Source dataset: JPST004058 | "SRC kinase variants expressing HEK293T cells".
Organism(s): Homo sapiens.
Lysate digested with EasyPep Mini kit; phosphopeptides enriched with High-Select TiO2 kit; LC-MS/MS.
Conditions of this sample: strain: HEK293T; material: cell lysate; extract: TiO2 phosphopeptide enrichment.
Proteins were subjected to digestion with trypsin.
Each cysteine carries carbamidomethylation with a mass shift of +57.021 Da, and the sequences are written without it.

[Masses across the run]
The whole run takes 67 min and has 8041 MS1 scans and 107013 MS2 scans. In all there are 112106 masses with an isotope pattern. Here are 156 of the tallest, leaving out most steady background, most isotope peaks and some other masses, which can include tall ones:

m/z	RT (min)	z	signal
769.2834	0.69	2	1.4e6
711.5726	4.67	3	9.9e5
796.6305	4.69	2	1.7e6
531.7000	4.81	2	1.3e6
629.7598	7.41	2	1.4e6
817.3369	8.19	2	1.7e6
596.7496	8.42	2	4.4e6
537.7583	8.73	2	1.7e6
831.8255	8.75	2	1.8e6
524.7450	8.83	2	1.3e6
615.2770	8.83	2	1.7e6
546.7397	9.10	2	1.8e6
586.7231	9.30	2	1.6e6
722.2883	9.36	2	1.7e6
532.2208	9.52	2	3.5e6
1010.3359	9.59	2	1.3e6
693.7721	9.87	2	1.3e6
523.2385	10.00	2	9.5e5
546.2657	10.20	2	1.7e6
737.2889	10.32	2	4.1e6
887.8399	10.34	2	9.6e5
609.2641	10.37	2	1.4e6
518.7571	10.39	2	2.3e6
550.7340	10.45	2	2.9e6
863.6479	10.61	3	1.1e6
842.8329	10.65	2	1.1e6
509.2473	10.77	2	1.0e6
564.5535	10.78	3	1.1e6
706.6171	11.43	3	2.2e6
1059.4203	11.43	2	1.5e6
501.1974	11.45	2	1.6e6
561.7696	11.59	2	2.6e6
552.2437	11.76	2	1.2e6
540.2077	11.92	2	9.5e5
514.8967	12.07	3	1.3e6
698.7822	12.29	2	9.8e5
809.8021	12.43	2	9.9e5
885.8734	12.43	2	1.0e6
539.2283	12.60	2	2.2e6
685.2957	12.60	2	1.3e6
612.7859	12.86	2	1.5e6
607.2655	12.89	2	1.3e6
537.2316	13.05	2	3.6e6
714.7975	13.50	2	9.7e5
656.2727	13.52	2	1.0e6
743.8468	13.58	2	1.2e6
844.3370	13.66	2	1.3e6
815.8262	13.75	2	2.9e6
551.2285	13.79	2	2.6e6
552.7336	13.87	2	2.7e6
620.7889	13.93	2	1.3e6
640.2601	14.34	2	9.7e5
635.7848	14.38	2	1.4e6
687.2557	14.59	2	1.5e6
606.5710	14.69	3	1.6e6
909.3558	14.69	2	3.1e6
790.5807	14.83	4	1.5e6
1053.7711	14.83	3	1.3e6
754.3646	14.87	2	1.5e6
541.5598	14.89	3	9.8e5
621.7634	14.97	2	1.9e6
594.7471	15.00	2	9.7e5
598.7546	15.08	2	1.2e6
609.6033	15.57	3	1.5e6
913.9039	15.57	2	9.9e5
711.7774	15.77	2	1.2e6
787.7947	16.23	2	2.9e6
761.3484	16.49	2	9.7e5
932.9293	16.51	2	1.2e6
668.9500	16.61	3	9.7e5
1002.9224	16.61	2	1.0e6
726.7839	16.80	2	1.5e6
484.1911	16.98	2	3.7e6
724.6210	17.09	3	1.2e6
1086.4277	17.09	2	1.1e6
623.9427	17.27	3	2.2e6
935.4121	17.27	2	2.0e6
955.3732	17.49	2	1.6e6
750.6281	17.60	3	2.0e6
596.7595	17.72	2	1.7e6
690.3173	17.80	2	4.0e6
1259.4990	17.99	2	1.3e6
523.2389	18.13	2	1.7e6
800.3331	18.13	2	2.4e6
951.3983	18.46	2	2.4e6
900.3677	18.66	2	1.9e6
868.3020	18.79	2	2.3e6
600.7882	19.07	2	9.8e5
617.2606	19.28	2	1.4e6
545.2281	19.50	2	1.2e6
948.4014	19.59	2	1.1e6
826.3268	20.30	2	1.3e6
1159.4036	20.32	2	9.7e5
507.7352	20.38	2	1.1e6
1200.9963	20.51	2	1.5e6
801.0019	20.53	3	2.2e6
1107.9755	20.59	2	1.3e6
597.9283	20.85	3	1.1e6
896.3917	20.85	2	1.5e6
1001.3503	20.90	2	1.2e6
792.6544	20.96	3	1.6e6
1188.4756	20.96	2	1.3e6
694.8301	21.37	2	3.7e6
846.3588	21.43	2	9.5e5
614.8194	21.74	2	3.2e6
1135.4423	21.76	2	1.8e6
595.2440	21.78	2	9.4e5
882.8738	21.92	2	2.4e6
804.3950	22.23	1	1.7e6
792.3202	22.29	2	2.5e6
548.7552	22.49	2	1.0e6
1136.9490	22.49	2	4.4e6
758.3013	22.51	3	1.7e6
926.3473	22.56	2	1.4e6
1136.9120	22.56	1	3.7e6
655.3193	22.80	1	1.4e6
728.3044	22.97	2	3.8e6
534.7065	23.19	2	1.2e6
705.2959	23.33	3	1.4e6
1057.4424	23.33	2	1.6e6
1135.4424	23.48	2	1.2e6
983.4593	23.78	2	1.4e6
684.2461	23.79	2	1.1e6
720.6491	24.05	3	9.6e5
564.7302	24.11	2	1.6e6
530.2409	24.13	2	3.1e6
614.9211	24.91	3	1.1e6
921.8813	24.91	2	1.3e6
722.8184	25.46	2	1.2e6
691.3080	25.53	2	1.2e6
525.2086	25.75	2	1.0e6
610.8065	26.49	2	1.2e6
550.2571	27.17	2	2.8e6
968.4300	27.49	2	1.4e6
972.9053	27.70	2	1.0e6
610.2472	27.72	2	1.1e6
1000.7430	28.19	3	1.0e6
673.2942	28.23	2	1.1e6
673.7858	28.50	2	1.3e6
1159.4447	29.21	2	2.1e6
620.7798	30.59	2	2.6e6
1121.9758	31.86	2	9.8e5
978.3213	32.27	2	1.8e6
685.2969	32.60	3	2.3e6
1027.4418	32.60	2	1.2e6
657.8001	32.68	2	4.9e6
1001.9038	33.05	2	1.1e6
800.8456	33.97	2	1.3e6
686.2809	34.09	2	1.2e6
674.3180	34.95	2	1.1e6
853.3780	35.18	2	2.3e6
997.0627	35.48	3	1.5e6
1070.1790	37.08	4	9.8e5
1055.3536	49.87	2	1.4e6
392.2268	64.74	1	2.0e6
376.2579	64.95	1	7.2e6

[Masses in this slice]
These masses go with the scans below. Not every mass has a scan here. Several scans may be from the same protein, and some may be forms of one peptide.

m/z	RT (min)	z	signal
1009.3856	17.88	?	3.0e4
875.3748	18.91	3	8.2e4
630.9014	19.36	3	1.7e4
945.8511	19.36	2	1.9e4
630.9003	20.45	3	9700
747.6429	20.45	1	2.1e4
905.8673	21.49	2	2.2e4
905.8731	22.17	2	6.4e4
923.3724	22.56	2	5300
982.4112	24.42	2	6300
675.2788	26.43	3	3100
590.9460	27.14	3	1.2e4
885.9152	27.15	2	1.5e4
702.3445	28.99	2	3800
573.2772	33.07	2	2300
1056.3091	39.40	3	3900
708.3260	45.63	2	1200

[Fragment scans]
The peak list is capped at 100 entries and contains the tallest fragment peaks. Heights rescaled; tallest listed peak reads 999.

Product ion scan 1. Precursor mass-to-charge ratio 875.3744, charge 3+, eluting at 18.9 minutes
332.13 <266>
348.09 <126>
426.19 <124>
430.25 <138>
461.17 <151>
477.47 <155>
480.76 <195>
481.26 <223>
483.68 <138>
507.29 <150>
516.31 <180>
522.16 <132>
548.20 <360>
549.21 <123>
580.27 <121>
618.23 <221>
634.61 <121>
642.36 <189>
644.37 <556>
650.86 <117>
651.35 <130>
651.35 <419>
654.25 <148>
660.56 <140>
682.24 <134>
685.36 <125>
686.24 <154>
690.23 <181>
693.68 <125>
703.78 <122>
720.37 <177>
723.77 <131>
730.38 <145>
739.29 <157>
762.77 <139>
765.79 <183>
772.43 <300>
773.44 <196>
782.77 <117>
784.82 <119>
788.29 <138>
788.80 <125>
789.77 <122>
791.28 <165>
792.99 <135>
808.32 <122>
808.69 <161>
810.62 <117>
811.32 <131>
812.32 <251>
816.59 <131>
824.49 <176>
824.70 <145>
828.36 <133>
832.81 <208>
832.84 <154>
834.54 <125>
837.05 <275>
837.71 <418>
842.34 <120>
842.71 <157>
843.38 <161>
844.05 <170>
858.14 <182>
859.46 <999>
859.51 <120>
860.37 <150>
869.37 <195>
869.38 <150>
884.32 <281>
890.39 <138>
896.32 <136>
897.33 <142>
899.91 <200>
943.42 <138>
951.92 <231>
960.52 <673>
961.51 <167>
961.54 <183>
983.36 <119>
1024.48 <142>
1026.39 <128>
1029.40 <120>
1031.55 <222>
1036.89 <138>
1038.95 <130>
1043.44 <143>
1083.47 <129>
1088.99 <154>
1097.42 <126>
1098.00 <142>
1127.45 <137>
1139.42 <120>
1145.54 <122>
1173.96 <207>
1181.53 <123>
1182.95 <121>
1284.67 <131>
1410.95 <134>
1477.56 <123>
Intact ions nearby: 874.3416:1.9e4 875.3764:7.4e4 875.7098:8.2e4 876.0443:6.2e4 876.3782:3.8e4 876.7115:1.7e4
Sequence: MAEESSSSSSSSS[+79.9663]PTAATSQQQQLK
P(correct): 0.60
Competing matches: MAEESSSSSSSSSPT[+79.9663]AATSQQQQLK (prob. 0.25); MAEESSSSSSSS[+79.9663]SPTAATSQQQQLK (prob. 0.10)
Positional isomers that this scan does not fully resolve.
From: Cullin-4B (CUL4B, Q13620)
Ion assignments under the best match:
ion	m/z
y4+	516.31
y5+	644.37
y6+	772.43
y7+	859.46
y8+	960.52
y8++	480.76
y9+	1031.55
y18++	951.92
y20++	1038.95
b3+	332.13
b4+	461.17
b5+	548.20
b9+	896.32
b10+	983.36
y13-H3PO4++	685.36
y17-NH3++	899.91
y18-NH3++	943.42
y22-H3PO4++	1098.00
b8-H2O+	791.28
b12-H2O+	1139.42
precursor-H3PO4+++	842.71
precursor-H2O+++	869.37

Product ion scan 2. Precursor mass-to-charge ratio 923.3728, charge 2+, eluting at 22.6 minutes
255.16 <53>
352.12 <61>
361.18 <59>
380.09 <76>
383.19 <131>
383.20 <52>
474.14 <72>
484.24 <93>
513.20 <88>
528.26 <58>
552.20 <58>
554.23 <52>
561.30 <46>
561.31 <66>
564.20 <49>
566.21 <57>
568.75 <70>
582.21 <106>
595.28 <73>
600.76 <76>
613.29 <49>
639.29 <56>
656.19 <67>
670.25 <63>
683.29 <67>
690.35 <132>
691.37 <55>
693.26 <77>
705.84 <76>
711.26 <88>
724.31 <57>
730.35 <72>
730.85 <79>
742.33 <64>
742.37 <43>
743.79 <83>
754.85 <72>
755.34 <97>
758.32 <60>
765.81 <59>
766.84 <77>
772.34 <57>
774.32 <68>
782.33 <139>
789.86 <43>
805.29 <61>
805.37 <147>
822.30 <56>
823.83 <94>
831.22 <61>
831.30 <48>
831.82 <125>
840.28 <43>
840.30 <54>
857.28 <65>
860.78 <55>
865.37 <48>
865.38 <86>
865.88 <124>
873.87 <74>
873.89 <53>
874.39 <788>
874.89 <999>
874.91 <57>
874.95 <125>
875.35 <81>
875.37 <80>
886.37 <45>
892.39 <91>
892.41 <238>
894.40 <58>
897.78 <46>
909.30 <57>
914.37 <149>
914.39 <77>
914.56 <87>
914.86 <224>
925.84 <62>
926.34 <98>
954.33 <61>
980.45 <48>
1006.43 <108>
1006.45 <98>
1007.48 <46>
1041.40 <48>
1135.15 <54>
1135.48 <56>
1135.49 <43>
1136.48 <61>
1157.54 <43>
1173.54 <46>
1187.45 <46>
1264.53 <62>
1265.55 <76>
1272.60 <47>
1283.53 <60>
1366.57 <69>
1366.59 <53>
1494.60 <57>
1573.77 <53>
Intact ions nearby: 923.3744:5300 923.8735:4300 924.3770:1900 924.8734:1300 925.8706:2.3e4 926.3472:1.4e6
Sequence: AIS[+79.9663]ETEENSDELSGER
P(correct): 0.90
Competing matches: AISET[+79.9663]EENSDELSGER (prob. 0.10)
Positional isomers that this scan does not fully resolve.
From: E3 ubiquitin-protein ligase Mdm2 (MDM2, Q00987)
Ion assignments under the best match:
ion	m/z
y3+	361.18
y5+	561.30
y6+	690.35
y7+	805.37
y8+	892.41
y9+	1006.45
y10+	1135.49
y11+	1264.53
y12++	683.29
y13+	1494.60
y14++	831.30
b3+	352.12
b5+	582.21
b6+	711.26
b7+	840.30
b8+	954.33
y8-NH3+	875.37
y14-H3PO4++	782.33
b4-H3PO4+	383.19
b5-H3PO4+	484.24
b5-H2O+	564.20
b6-H3PO4+	613.29
b6-H2O+	693.26
b7-H3PO4+	742.33
b7-H2O+	822.30
b11-H3PO4+	1187.45
precursor-H3PO4++	874.39
precursor-H2O++	914.37
precursor-NH3++	914.86
precursor-H3PO4++ isotope	874.89

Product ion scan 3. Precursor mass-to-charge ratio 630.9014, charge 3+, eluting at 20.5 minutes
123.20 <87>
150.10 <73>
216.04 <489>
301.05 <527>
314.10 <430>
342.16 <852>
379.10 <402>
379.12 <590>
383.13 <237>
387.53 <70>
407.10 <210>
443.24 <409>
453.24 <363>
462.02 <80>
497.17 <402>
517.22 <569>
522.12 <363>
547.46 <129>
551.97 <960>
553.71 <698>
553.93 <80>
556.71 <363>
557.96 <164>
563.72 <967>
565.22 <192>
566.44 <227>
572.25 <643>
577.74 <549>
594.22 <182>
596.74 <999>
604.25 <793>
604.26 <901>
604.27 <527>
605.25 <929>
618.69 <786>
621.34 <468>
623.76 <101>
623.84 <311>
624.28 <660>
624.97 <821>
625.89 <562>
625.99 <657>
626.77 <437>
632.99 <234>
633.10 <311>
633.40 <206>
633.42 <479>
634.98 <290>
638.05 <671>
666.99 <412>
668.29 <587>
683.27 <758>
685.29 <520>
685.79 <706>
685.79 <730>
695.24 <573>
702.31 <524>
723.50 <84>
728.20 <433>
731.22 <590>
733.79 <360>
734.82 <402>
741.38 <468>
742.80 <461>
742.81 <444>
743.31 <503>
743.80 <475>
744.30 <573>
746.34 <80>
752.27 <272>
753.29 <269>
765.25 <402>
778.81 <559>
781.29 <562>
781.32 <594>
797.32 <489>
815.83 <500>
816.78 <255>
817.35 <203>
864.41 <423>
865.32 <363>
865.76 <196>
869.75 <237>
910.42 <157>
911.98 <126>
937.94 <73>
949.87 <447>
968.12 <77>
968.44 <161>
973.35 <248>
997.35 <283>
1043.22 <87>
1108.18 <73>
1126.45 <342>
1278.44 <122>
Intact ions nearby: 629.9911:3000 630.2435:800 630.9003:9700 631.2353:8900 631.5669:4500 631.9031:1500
Sequence: YY[+79.9663]DSRPGGYGYGY[+79.9663]GR
P(correct): 0.40
Competing matches: YY[+79.9663]DSRPGGYGY[+79.9663]GYGR (prob. 0.25); Y[+79.9663]YDSRPGGYGYGY[+79.9663]GR (prob. 0.10); Y[+79.9663]YDSRPGGYGY[+79.9663]GYGR (prob. 0.10)
Positional isomers that this scan does not fully resolve.
From: RNA-binding protein 3 (RBM3, P98179)
Ion assignments under the best match:
ion	m/z
y6+	752.27
y10+	1126.45
y10++	563.72
y12++	685.29
y13++	742.80
b2+	407.10
b3+	522.12
b5+	765.25
b5++	383.13
y13-H2O++	733.79
a2+	379.10
Y(ph) immonium	216.04
y12++ isotope	685.79
y12++ isotope	685.79

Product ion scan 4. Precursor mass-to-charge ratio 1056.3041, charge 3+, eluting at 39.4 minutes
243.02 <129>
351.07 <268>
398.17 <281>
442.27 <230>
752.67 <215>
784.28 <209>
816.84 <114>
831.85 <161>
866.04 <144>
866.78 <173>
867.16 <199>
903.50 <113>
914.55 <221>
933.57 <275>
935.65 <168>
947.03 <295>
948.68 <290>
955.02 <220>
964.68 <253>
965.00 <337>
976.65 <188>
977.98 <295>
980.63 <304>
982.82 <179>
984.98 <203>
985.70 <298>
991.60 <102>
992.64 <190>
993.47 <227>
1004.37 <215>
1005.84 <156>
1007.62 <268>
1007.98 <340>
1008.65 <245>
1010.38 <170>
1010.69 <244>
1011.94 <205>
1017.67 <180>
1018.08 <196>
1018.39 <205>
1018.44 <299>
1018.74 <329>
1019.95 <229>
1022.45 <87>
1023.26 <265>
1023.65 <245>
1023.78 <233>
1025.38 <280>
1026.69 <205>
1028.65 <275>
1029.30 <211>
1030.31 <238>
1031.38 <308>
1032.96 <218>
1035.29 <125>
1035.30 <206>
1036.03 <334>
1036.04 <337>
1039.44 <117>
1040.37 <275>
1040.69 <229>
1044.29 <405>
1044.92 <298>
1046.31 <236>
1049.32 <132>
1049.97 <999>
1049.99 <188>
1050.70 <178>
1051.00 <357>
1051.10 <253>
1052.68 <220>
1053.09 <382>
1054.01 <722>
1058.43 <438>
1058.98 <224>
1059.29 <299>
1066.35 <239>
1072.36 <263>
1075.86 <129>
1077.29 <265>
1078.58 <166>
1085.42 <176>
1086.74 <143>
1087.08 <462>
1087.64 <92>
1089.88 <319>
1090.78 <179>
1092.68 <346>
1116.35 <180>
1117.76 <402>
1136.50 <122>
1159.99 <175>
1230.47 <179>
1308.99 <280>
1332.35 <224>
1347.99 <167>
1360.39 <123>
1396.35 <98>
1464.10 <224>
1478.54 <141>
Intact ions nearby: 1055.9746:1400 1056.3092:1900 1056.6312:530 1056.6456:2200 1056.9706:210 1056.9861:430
Sequence: RLTAGLIAVIVVVVVALVAGMAVLVIT[+79.9663]NRR
P(correct): 0.25
Competing matches: GIVISLVLVLIPCTIGIVLKSKRPQYMR (prob. 0.05)
More than one sequence is compatible with the scan.
From: Tumor-associated calcium signal transducer 2 (TACSTD2, P09758), if the peptide is right
Ion assignments under the best match:
ion	m/z
b4+	442.27
b10+	1008.65
b21++	1023.65

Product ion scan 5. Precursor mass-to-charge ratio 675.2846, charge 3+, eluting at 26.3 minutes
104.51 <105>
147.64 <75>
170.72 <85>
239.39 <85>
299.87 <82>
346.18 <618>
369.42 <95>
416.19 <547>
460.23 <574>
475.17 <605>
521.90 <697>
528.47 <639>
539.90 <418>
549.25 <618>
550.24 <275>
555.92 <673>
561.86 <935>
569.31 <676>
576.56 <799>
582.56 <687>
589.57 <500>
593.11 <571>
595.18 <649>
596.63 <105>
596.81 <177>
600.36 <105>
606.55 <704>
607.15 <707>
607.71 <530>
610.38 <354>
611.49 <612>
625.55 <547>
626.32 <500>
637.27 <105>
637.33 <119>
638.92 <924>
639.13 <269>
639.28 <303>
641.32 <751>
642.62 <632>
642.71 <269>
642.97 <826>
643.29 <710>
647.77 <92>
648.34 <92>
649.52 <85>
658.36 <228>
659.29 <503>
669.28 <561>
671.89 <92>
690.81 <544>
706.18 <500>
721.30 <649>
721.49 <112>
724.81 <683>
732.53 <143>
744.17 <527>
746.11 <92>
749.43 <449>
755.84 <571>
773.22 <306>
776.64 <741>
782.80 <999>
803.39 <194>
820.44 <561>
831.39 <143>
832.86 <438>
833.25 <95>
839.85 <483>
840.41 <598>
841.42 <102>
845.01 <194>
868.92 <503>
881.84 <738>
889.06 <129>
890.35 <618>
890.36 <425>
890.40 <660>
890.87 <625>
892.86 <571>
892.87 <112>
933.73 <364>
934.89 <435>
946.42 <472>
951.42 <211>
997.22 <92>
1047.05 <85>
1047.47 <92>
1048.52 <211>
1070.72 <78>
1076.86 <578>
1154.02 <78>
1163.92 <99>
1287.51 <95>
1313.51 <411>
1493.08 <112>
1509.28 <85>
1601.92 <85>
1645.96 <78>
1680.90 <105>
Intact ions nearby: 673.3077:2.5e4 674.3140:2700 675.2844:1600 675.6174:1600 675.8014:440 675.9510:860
Sequence: MITNSLNHDS[+79.9663]PPST[+79.9663]PPR
P(correct): 0.50
Competing matches: MITNS[+79.9663]LNHDSPPST[+79.9663]PPR (prob. 0.25); MITNSLNHDS[+79.9663]PPS[+79.9663]TPPR (prob. 0.05)
Positional isomers that this scan does not fully resolve.
From: Uncharacterized protein C19orf47 (C19orf47, Q8N9M1), if the peptide is right
Ion assignments under the best match:
ion	m/z
y4+	550.24
y5+	637.27
y7+	831.39
y7++	416.19
y13++	782.80
y14++	839.85
y15++	890.36
b3+	346.18
b4+	460.23
y15-NH3++	881.84
precursor-H3PO4+++	642.62
precursor-H2O+++	669.28
y15++ isotope	890.87

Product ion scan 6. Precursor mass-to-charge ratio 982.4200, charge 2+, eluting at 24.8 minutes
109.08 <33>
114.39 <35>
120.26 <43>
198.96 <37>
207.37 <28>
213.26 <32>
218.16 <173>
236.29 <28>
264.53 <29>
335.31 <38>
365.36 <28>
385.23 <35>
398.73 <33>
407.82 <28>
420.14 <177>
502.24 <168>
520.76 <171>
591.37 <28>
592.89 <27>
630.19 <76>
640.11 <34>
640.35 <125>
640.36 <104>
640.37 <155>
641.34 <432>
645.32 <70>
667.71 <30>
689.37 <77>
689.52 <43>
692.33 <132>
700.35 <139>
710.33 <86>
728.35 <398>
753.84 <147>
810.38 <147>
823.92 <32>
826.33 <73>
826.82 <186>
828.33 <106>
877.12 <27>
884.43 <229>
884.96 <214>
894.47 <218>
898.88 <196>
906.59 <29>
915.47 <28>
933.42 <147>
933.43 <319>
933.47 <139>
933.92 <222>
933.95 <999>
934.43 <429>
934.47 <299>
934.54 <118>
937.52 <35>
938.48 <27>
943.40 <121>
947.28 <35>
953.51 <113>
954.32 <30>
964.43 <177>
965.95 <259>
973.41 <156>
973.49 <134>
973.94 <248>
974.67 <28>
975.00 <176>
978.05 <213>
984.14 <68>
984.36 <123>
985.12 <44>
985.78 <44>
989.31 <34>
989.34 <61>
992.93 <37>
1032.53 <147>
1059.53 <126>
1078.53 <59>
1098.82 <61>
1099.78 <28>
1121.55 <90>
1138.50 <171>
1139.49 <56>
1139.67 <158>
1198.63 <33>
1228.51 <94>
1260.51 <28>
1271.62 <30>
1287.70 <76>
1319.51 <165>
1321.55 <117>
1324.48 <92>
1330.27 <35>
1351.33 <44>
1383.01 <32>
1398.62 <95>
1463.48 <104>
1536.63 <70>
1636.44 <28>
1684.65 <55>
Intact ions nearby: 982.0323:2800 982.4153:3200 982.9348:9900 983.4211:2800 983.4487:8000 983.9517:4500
Sequence: LESSDLT[+79.9663]PPHS[+79.9663]PPPSSR
P(correct): 0.90
From: Pleckstrin homology domain-containing family G member 2 (PLEKHG2, Q9H7P9)
Ion assignments:
ion	m/z
y6+	640.35
y10+	1138.50
y11+	1319.51
b6+	645.32
b7+	826.33
b11+	1324.48
y10-H3PO4++	520.76
b7-H3PO4+	728.35
b10-H3PO4+	1059.53
b10-H2O+	1139.49
b15-H2O+	1684.65
precursor-H3PO4++	933.42
precursor-H2O++	973.41
precursor-H3PO4++ isotope	933.92

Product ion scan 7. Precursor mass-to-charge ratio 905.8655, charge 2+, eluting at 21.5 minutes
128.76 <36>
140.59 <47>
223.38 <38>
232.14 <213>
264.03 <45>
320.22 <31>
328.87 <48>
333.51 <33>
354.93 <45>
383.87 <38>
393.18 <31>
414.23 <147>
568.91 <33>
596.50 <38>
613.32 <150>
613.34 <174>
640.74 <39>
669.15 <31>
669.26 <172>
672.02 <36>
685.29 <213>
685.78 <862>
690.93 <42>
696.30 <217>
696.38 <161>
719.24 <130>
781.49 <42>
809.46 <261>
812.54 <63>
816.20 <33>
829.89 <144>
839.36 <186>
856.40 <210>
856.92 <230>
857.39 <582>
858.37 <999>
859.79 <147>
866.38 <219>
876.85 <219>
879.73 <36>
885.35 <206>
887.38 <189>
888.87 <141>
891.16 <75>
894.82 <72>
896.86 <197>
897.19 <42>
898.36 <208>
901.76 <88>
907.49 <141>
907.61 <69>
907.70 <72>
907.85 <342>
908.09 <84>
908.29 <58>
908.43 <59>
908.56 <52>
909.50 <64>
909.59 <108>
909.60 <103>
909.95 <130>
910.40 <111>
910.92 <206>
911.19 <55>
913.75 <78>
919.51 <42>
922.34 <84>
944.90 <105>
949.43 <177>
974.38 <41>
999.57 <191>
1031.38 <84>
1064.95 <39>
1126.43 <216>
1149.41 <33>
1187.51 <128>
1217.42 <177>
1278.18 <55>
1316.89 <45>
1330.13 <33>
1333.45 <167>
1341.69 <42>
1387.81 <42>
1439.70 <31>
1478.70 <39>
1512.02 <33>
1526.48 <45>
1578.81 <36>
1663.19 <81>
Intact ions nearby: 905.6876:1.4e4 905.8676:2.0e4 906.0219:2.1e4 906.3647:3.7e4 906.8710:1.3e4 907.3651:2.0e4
Sequence: YYDSRPGGYGY[+79.9663]GYGR
P(correct): 0.20
Competing matches: YYDSRPGGY[+79.9663]GYGYGR (prob. 0.20); YYDSRPGGYGYGY[+79.9663]GR (prob. 0.20)
Positional isomers that this scan does not fully resolve.
From: RNA-binding protein 3 (RBM3, P98179), if the peptide is right
Ion assignments under the best match:
ion	m/z
y2+	232.14
y10+	1126.43
b5+	685.29
b7+	839.36
precursor-H2O++	896.86

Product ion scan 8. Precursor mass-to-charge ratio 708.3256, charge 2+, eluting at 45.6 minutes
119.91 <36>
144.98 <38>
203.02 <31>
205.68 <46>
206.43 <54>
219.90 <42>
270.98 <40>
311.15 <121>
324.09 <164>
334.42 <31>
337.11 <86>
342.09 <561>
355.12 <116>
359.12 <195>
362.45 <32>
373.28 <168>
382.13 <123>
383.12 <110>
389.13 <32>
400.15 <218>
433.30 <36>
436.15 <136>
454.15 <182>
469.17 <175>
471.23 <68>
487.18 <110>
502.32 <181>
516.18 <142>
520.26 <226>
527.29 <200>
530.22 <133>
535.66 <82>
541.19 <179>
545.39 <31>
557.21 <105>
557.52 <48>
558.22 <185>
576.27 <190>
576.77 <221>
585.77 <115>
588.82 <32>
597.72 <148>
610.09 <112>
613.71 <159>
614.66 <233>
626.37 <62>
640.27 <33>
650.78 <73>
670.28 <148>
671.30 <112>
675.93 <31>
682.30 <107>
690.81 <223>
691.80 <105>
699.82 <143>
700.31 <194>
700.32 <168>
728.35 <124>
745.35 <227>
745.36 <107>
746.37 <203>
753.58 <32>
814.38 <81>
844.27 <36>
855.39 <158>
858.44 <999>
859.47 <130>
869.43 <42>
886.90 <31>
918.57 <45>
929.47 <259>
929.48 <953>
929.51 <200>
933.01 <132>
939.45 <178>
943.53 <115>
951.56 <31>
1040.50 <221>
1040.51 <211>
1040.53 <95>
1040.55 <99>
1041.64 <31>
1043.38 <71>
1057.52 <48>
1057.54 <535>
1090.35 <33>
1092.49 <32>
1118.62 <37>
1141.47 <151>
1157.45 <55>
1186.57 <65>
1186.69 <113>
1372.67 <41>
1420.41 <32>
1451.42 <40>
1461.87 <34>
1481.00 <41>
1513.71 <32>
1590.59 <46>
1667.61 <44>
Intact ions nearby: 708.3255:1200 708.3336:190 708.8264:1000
Sequence: DNEQALY[+79.9663]ELLK
P(correct): 0.99
From: Mesoderm induction early response protein 3 (MIER3, Q7Z3K6)
Ion assignments:
ion	m/z
y3+	373.28
y4+	502.32
y5+	745.35
y6+	858.44
y7+	929.47
y8+	1057.54
y9+	1186.57
b3+	359.12
b4+	487.18
b5+	558.22
b6+	671.30
b8+	1043.38
y8-NH3+	1040.51
y8-H2O++	520.26
b3-NH3+	342.09
b4-H2O+	469.17
b5-NH3+	541.19
a5+	530.22
precursor-NH3++	699.82
precursor-NH3++ isotope	700.32

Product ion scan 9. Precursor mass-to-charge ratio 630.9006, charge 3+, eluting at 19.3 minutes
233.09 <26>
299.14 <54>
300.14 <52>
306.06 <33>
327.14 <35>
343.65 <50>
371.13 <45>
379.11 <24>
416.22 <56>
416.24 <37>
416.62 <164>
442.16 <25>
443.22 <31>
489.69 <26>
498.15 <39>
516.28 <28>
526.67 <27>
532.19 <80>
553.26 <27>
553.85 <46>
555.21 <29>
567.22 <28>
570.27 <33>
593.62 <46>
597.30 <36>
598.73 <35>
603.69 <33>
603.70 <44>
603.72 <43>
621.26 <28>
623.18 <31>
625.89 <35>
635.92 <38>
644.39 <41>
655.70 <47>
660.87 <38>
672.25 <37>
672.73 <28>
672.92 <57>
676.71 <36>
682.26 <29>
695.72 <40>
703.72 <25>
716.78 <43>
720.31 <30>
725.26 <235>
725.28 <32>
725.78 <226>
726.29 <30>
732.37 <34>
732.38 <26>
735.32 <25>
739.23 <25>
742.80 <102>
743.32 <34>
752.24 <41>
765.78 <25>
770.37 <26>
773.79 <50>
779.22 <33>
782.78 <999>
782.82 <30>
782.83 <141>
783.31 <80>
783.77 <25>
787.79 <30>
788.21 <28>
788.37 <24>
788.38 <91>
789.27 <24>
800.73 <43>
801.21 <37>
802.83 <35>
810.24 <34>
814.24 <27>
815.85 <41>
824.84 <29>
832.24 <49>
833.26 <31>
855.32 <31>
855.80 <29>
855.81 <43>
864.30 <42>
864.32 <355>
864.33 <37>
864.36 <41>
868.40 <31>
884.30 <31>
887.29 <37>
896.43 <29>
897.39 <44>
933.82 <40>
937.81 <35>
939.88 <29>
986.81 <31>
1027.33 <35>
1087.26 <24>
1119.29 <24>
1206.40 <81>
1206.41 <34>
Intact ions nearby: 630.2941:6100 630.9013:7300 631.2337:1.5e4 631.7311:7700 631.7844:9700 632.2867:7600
Sequence: YYDSRPGGYGY[+79.9663]GY[+79.9663]GR
P(correct): 0.95
From: RNA-binding protein 3 (RBM3, P98179)
Ion assignments:
ion	m/z
y4+	532.19
y6+	832.24
y6++	416.62
y7++	498.15
y8++	526.67
y10+	1206.40
y10++	603.70
y12++	725.26
y13++	782.78
y14++	864.32
b2+	327.14
b3+	442.16
y13-H2O++	773.79
y14-H2O++	855.32
y14-NH3++	855.80
a2+	299.14
y14-H2O++ isotope	855.81

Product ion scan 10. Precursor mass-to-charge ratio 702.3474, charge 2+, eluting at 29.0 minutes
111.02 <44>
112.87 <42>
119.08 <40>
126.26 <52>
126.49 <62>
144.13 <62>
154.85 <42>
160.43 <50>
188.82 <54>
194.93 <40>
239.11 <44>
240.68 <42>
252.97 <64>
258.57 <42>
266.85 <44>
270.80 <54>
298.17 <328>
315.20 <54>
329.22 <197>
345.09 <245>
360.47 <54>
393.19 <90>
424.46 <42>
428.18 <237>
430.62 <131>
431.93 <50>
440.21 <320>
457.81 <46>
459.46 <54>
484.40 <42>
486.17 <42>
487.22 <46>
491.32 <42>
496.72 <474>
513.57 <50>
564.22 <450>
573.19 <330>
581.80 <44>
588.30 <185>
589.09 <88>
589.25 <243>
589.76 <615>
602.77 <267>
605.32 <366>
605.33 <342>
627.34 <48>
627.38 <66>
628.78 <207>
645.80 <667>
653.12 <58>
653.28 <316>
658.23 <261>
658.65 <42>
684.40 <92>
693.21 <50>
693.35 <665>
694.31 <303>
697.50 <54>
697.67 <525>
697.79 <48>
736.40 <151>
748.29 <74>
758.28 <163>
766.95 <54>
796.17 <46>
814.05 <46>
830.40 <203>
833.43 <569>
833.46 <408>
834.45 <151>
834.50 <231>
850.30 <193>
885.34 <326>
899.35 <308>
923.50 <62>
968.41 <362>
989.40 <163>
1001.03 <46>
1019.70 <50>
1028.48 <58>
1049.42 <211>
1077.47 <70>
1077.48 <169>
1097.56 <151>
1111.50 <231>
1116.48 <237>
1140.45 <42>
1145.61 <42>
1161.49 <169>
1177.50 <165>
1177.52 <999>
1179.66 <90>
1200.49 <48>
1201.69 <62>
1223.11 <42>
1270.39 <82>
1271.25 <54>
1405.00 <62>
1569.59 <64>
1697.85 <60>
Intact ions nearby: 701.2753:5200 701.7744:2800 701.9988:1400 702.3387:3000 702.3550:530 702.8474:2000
Sequence: LITY[+79.9663]LDQTTQK
P(correct): 0.85
From: Cullin-4B (CUL4B, Q13620)
Ion assignments:
ion	m/z
y5+	605.33
y7+	833.43
y9+	1177.52
y9++	589.25
y10++	645.80
b8+	1028.48
y5-NH3+	588.30
b9-H2O+	1111.50
precursor-H2O++	693.35
internal TY[+79.9663]LD	573.19

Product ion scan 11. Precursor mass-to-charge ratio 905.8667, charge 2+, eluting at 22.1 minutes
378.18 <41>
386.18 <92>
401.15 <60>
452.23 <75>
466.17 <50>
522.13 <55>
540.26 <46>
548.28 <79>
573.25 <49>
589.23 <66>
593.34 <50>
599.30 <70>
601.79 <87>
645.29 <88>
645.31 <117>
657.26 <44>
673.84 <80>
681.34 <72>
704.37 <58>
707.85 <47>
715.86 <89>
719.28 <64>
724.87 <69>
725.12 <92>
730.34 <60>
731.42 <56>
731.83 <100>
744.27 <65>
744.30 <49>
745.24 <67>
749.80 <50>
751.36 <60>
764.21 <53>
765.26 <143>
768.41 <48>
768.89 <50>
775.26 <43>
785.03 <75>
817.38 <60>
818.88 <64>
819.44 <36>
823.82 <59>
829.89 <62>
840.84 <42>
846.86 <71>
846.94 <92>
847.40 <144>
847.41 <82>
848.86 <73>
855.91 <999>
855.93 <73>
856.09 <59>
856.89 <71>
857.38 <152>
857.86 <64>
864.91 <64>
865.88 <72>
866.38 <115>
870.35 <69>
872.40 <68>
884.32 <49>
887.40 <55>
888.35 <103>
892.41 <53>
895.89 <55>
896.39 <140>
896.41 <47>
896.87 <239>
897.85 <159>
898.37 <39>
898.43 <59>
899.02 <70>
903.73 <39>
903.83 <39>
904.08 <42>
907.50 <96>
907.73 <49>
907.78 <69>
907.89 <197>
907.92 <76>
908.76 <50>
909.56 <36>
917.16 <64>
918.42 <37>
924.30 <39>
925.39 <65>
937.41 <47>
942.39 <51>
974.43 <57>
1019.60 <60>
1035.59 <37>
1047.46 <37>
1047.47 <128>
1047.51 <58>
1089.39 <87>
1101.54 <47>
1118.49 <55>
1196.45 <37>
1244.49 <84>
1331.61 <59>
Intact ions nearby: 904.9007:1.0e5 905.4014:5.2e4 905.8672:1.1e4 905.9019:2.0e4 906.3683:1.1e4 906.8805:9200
Sequence: YY[+79.9663]DSRPGGYGYGYGR
P(correct): 0.70
Competing matches: Y[+79.9663]YDSRPGGYGYGYGR (prob. 0.20)
Positional isomers that this scan does not fully resolve.
From: RNA-binding protein 3 (RBM3, P98179)
Ion assignments under the best match:
ion	m/z
y4+	452.23
y8+	892.41
y11++	601.79
y12++	645.31
b3+	522.13
b5+	765.26
b10+	1196.45
y3-NH3+	378.18
precursor-H3PO4++	856.89
precursor-H2O++	896.87

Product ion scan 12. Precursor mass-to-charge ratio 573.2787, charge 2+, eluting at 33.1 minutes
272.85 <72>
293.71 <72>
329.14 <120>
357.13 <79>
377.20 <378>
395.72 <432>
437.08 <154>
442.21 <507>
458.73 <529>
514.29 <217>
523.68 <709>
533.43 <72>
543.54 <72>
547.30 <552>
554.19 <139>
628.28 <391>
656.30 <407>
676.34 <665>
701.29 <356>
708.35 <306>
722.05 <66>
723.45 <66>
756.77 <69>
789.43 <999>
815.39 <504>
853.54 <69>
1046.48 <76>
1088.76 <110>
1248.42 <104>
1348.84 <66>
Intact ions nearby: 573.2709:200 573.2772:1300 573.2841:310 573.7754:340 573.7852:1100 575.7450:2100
Sequence: Y[+79.9663]IIEGLTEK
P(correct): 0.98
From: Integrator complex subunit 10 (INTS10, Q9NVR2)
Ion assignments:
ion	m/z
y3+	377.20
y5+	547.30
y6+	676.34
y7+	789.43
a3+	442.21

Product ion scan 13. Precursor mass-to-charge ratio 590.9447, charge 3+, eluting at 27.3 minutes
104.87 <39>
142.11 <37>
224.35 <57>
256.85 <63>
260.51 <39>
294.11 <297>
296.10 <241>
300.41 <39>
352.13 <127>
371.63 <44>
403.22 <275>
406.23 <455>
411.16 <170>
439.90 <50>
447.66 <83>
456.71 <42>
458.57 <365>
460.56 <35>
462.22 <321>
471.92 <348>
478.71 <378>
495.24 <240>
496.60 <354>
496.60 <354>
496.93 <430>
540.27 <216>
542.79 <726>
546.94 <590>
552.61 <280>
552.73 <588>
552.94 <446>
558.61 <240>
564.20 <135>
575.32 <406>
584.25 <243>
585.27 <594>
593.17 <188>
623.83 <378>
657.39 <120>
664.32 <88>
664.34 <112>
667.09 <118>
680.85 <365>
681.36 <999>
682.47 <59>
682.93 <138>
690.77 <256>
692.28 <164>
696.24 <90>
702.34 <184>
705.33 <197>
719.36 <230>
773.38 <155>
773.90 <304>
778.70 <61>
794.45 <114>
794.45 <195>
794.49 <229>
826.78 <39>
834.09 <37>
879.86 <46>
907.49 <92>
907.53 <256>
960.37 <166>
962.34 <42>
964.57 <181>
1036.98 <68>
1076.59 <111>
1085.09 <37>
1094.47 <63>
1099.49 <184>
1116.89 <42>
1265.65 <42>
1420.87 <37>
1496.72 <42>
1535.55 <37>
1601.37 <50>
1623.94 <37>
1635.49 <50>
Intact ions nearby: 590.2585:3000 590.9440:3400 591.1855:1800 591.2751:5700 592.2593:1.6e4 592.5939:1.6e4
Sequence: QGGS[+79.9663]PDGQGLHVSNLPK
P(correct): 0.90
From: Pleckstrin homology domain-containing family G member 2 (PLEKHG2, Q9H7P9)
Ion assignments:
ion	m/z
y6+	657.39
y7+	794.45
y8+	907.53
y9+	964.57
y11++	575.32
y13++	681.36
y12-H2O++	623.83
precursor-NH3+++	585.27

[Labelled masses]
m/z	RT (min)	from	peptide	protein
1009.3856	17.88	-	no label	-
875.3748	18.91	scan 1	MAEESSSSSSSSS[+79.9663]PTAATSQQQQLK (site uncertain)	CUL4B
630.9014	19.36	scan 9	YYDSRPGGYGY[+79.9663]GY[+79.9663]GR	RBM3
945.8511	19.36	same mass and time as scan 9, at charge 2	YYDSRPGGYGY[+79.9663]GY[+79.9663]GR	RBM3
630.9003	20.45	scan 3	YY[+79.9663]DSRPGGYGYGY[+79.9663]GR (site uncertain)	RBM3
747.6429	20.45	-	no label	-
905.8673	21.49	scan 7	YYDSRPGGYGY[+79.9663]GYGR (only a guess)	RBM3, if the peptide is right
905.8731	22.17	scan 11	YY[+79.9663]DSRPGGYGYGYGR (site uncertain)	RBM3
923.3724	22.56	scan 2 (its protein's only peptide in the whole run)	AIS[+79.9663]ETEENSDELSGER (site uncertain)	MDM2 (rests on one peptide)
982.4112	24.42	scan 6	LESSDLT[+79.9663]PPHS[+79.9663]PPPSSR	PLEKHG2
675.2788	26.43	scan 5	MITNSLNHDS[+79.9663]PPST[+79.9663]PPR (only a guess)	C19orf47, if the peptide is right
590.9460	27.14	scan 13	QGGS[+79.9663]PDGQGLHVSNLPK	PLEKHG2
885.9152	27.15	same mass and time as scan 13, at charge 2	QGGS[+79.9663]PDGQGLHVSNLPK	PLEKHG2
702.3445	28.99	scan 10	LITY[+79.9663]LDQTTQK	CUL4B
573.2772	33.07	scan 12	Y[+79.9663]IIEGLTEK	INTS10
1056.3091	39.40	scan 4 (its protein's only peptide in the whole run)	RLTAGLIAVIVVVVVALVAGMAVLVIT[+79.9663]NRR (only a guess)	TACSTD2, if the peptide is right (rests on one peptide)
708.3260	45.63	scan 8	DNEQALY[+79.9663]ELLK	MIER3

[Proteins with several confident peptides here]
- Scans 1 and 10: 2 peptides of Cullin-4B (CUL4B, Q13620). These scans cover residues 134-158 and 428-438 of its 913 residues.
- Scans 6 and 13: 2 peptides of Pleckstrin homology domain-containing family G member 2 (PLEKHG2, Q9H7P9). These scans cover residues 908-924 and 1251-1267 of its 1386 residues.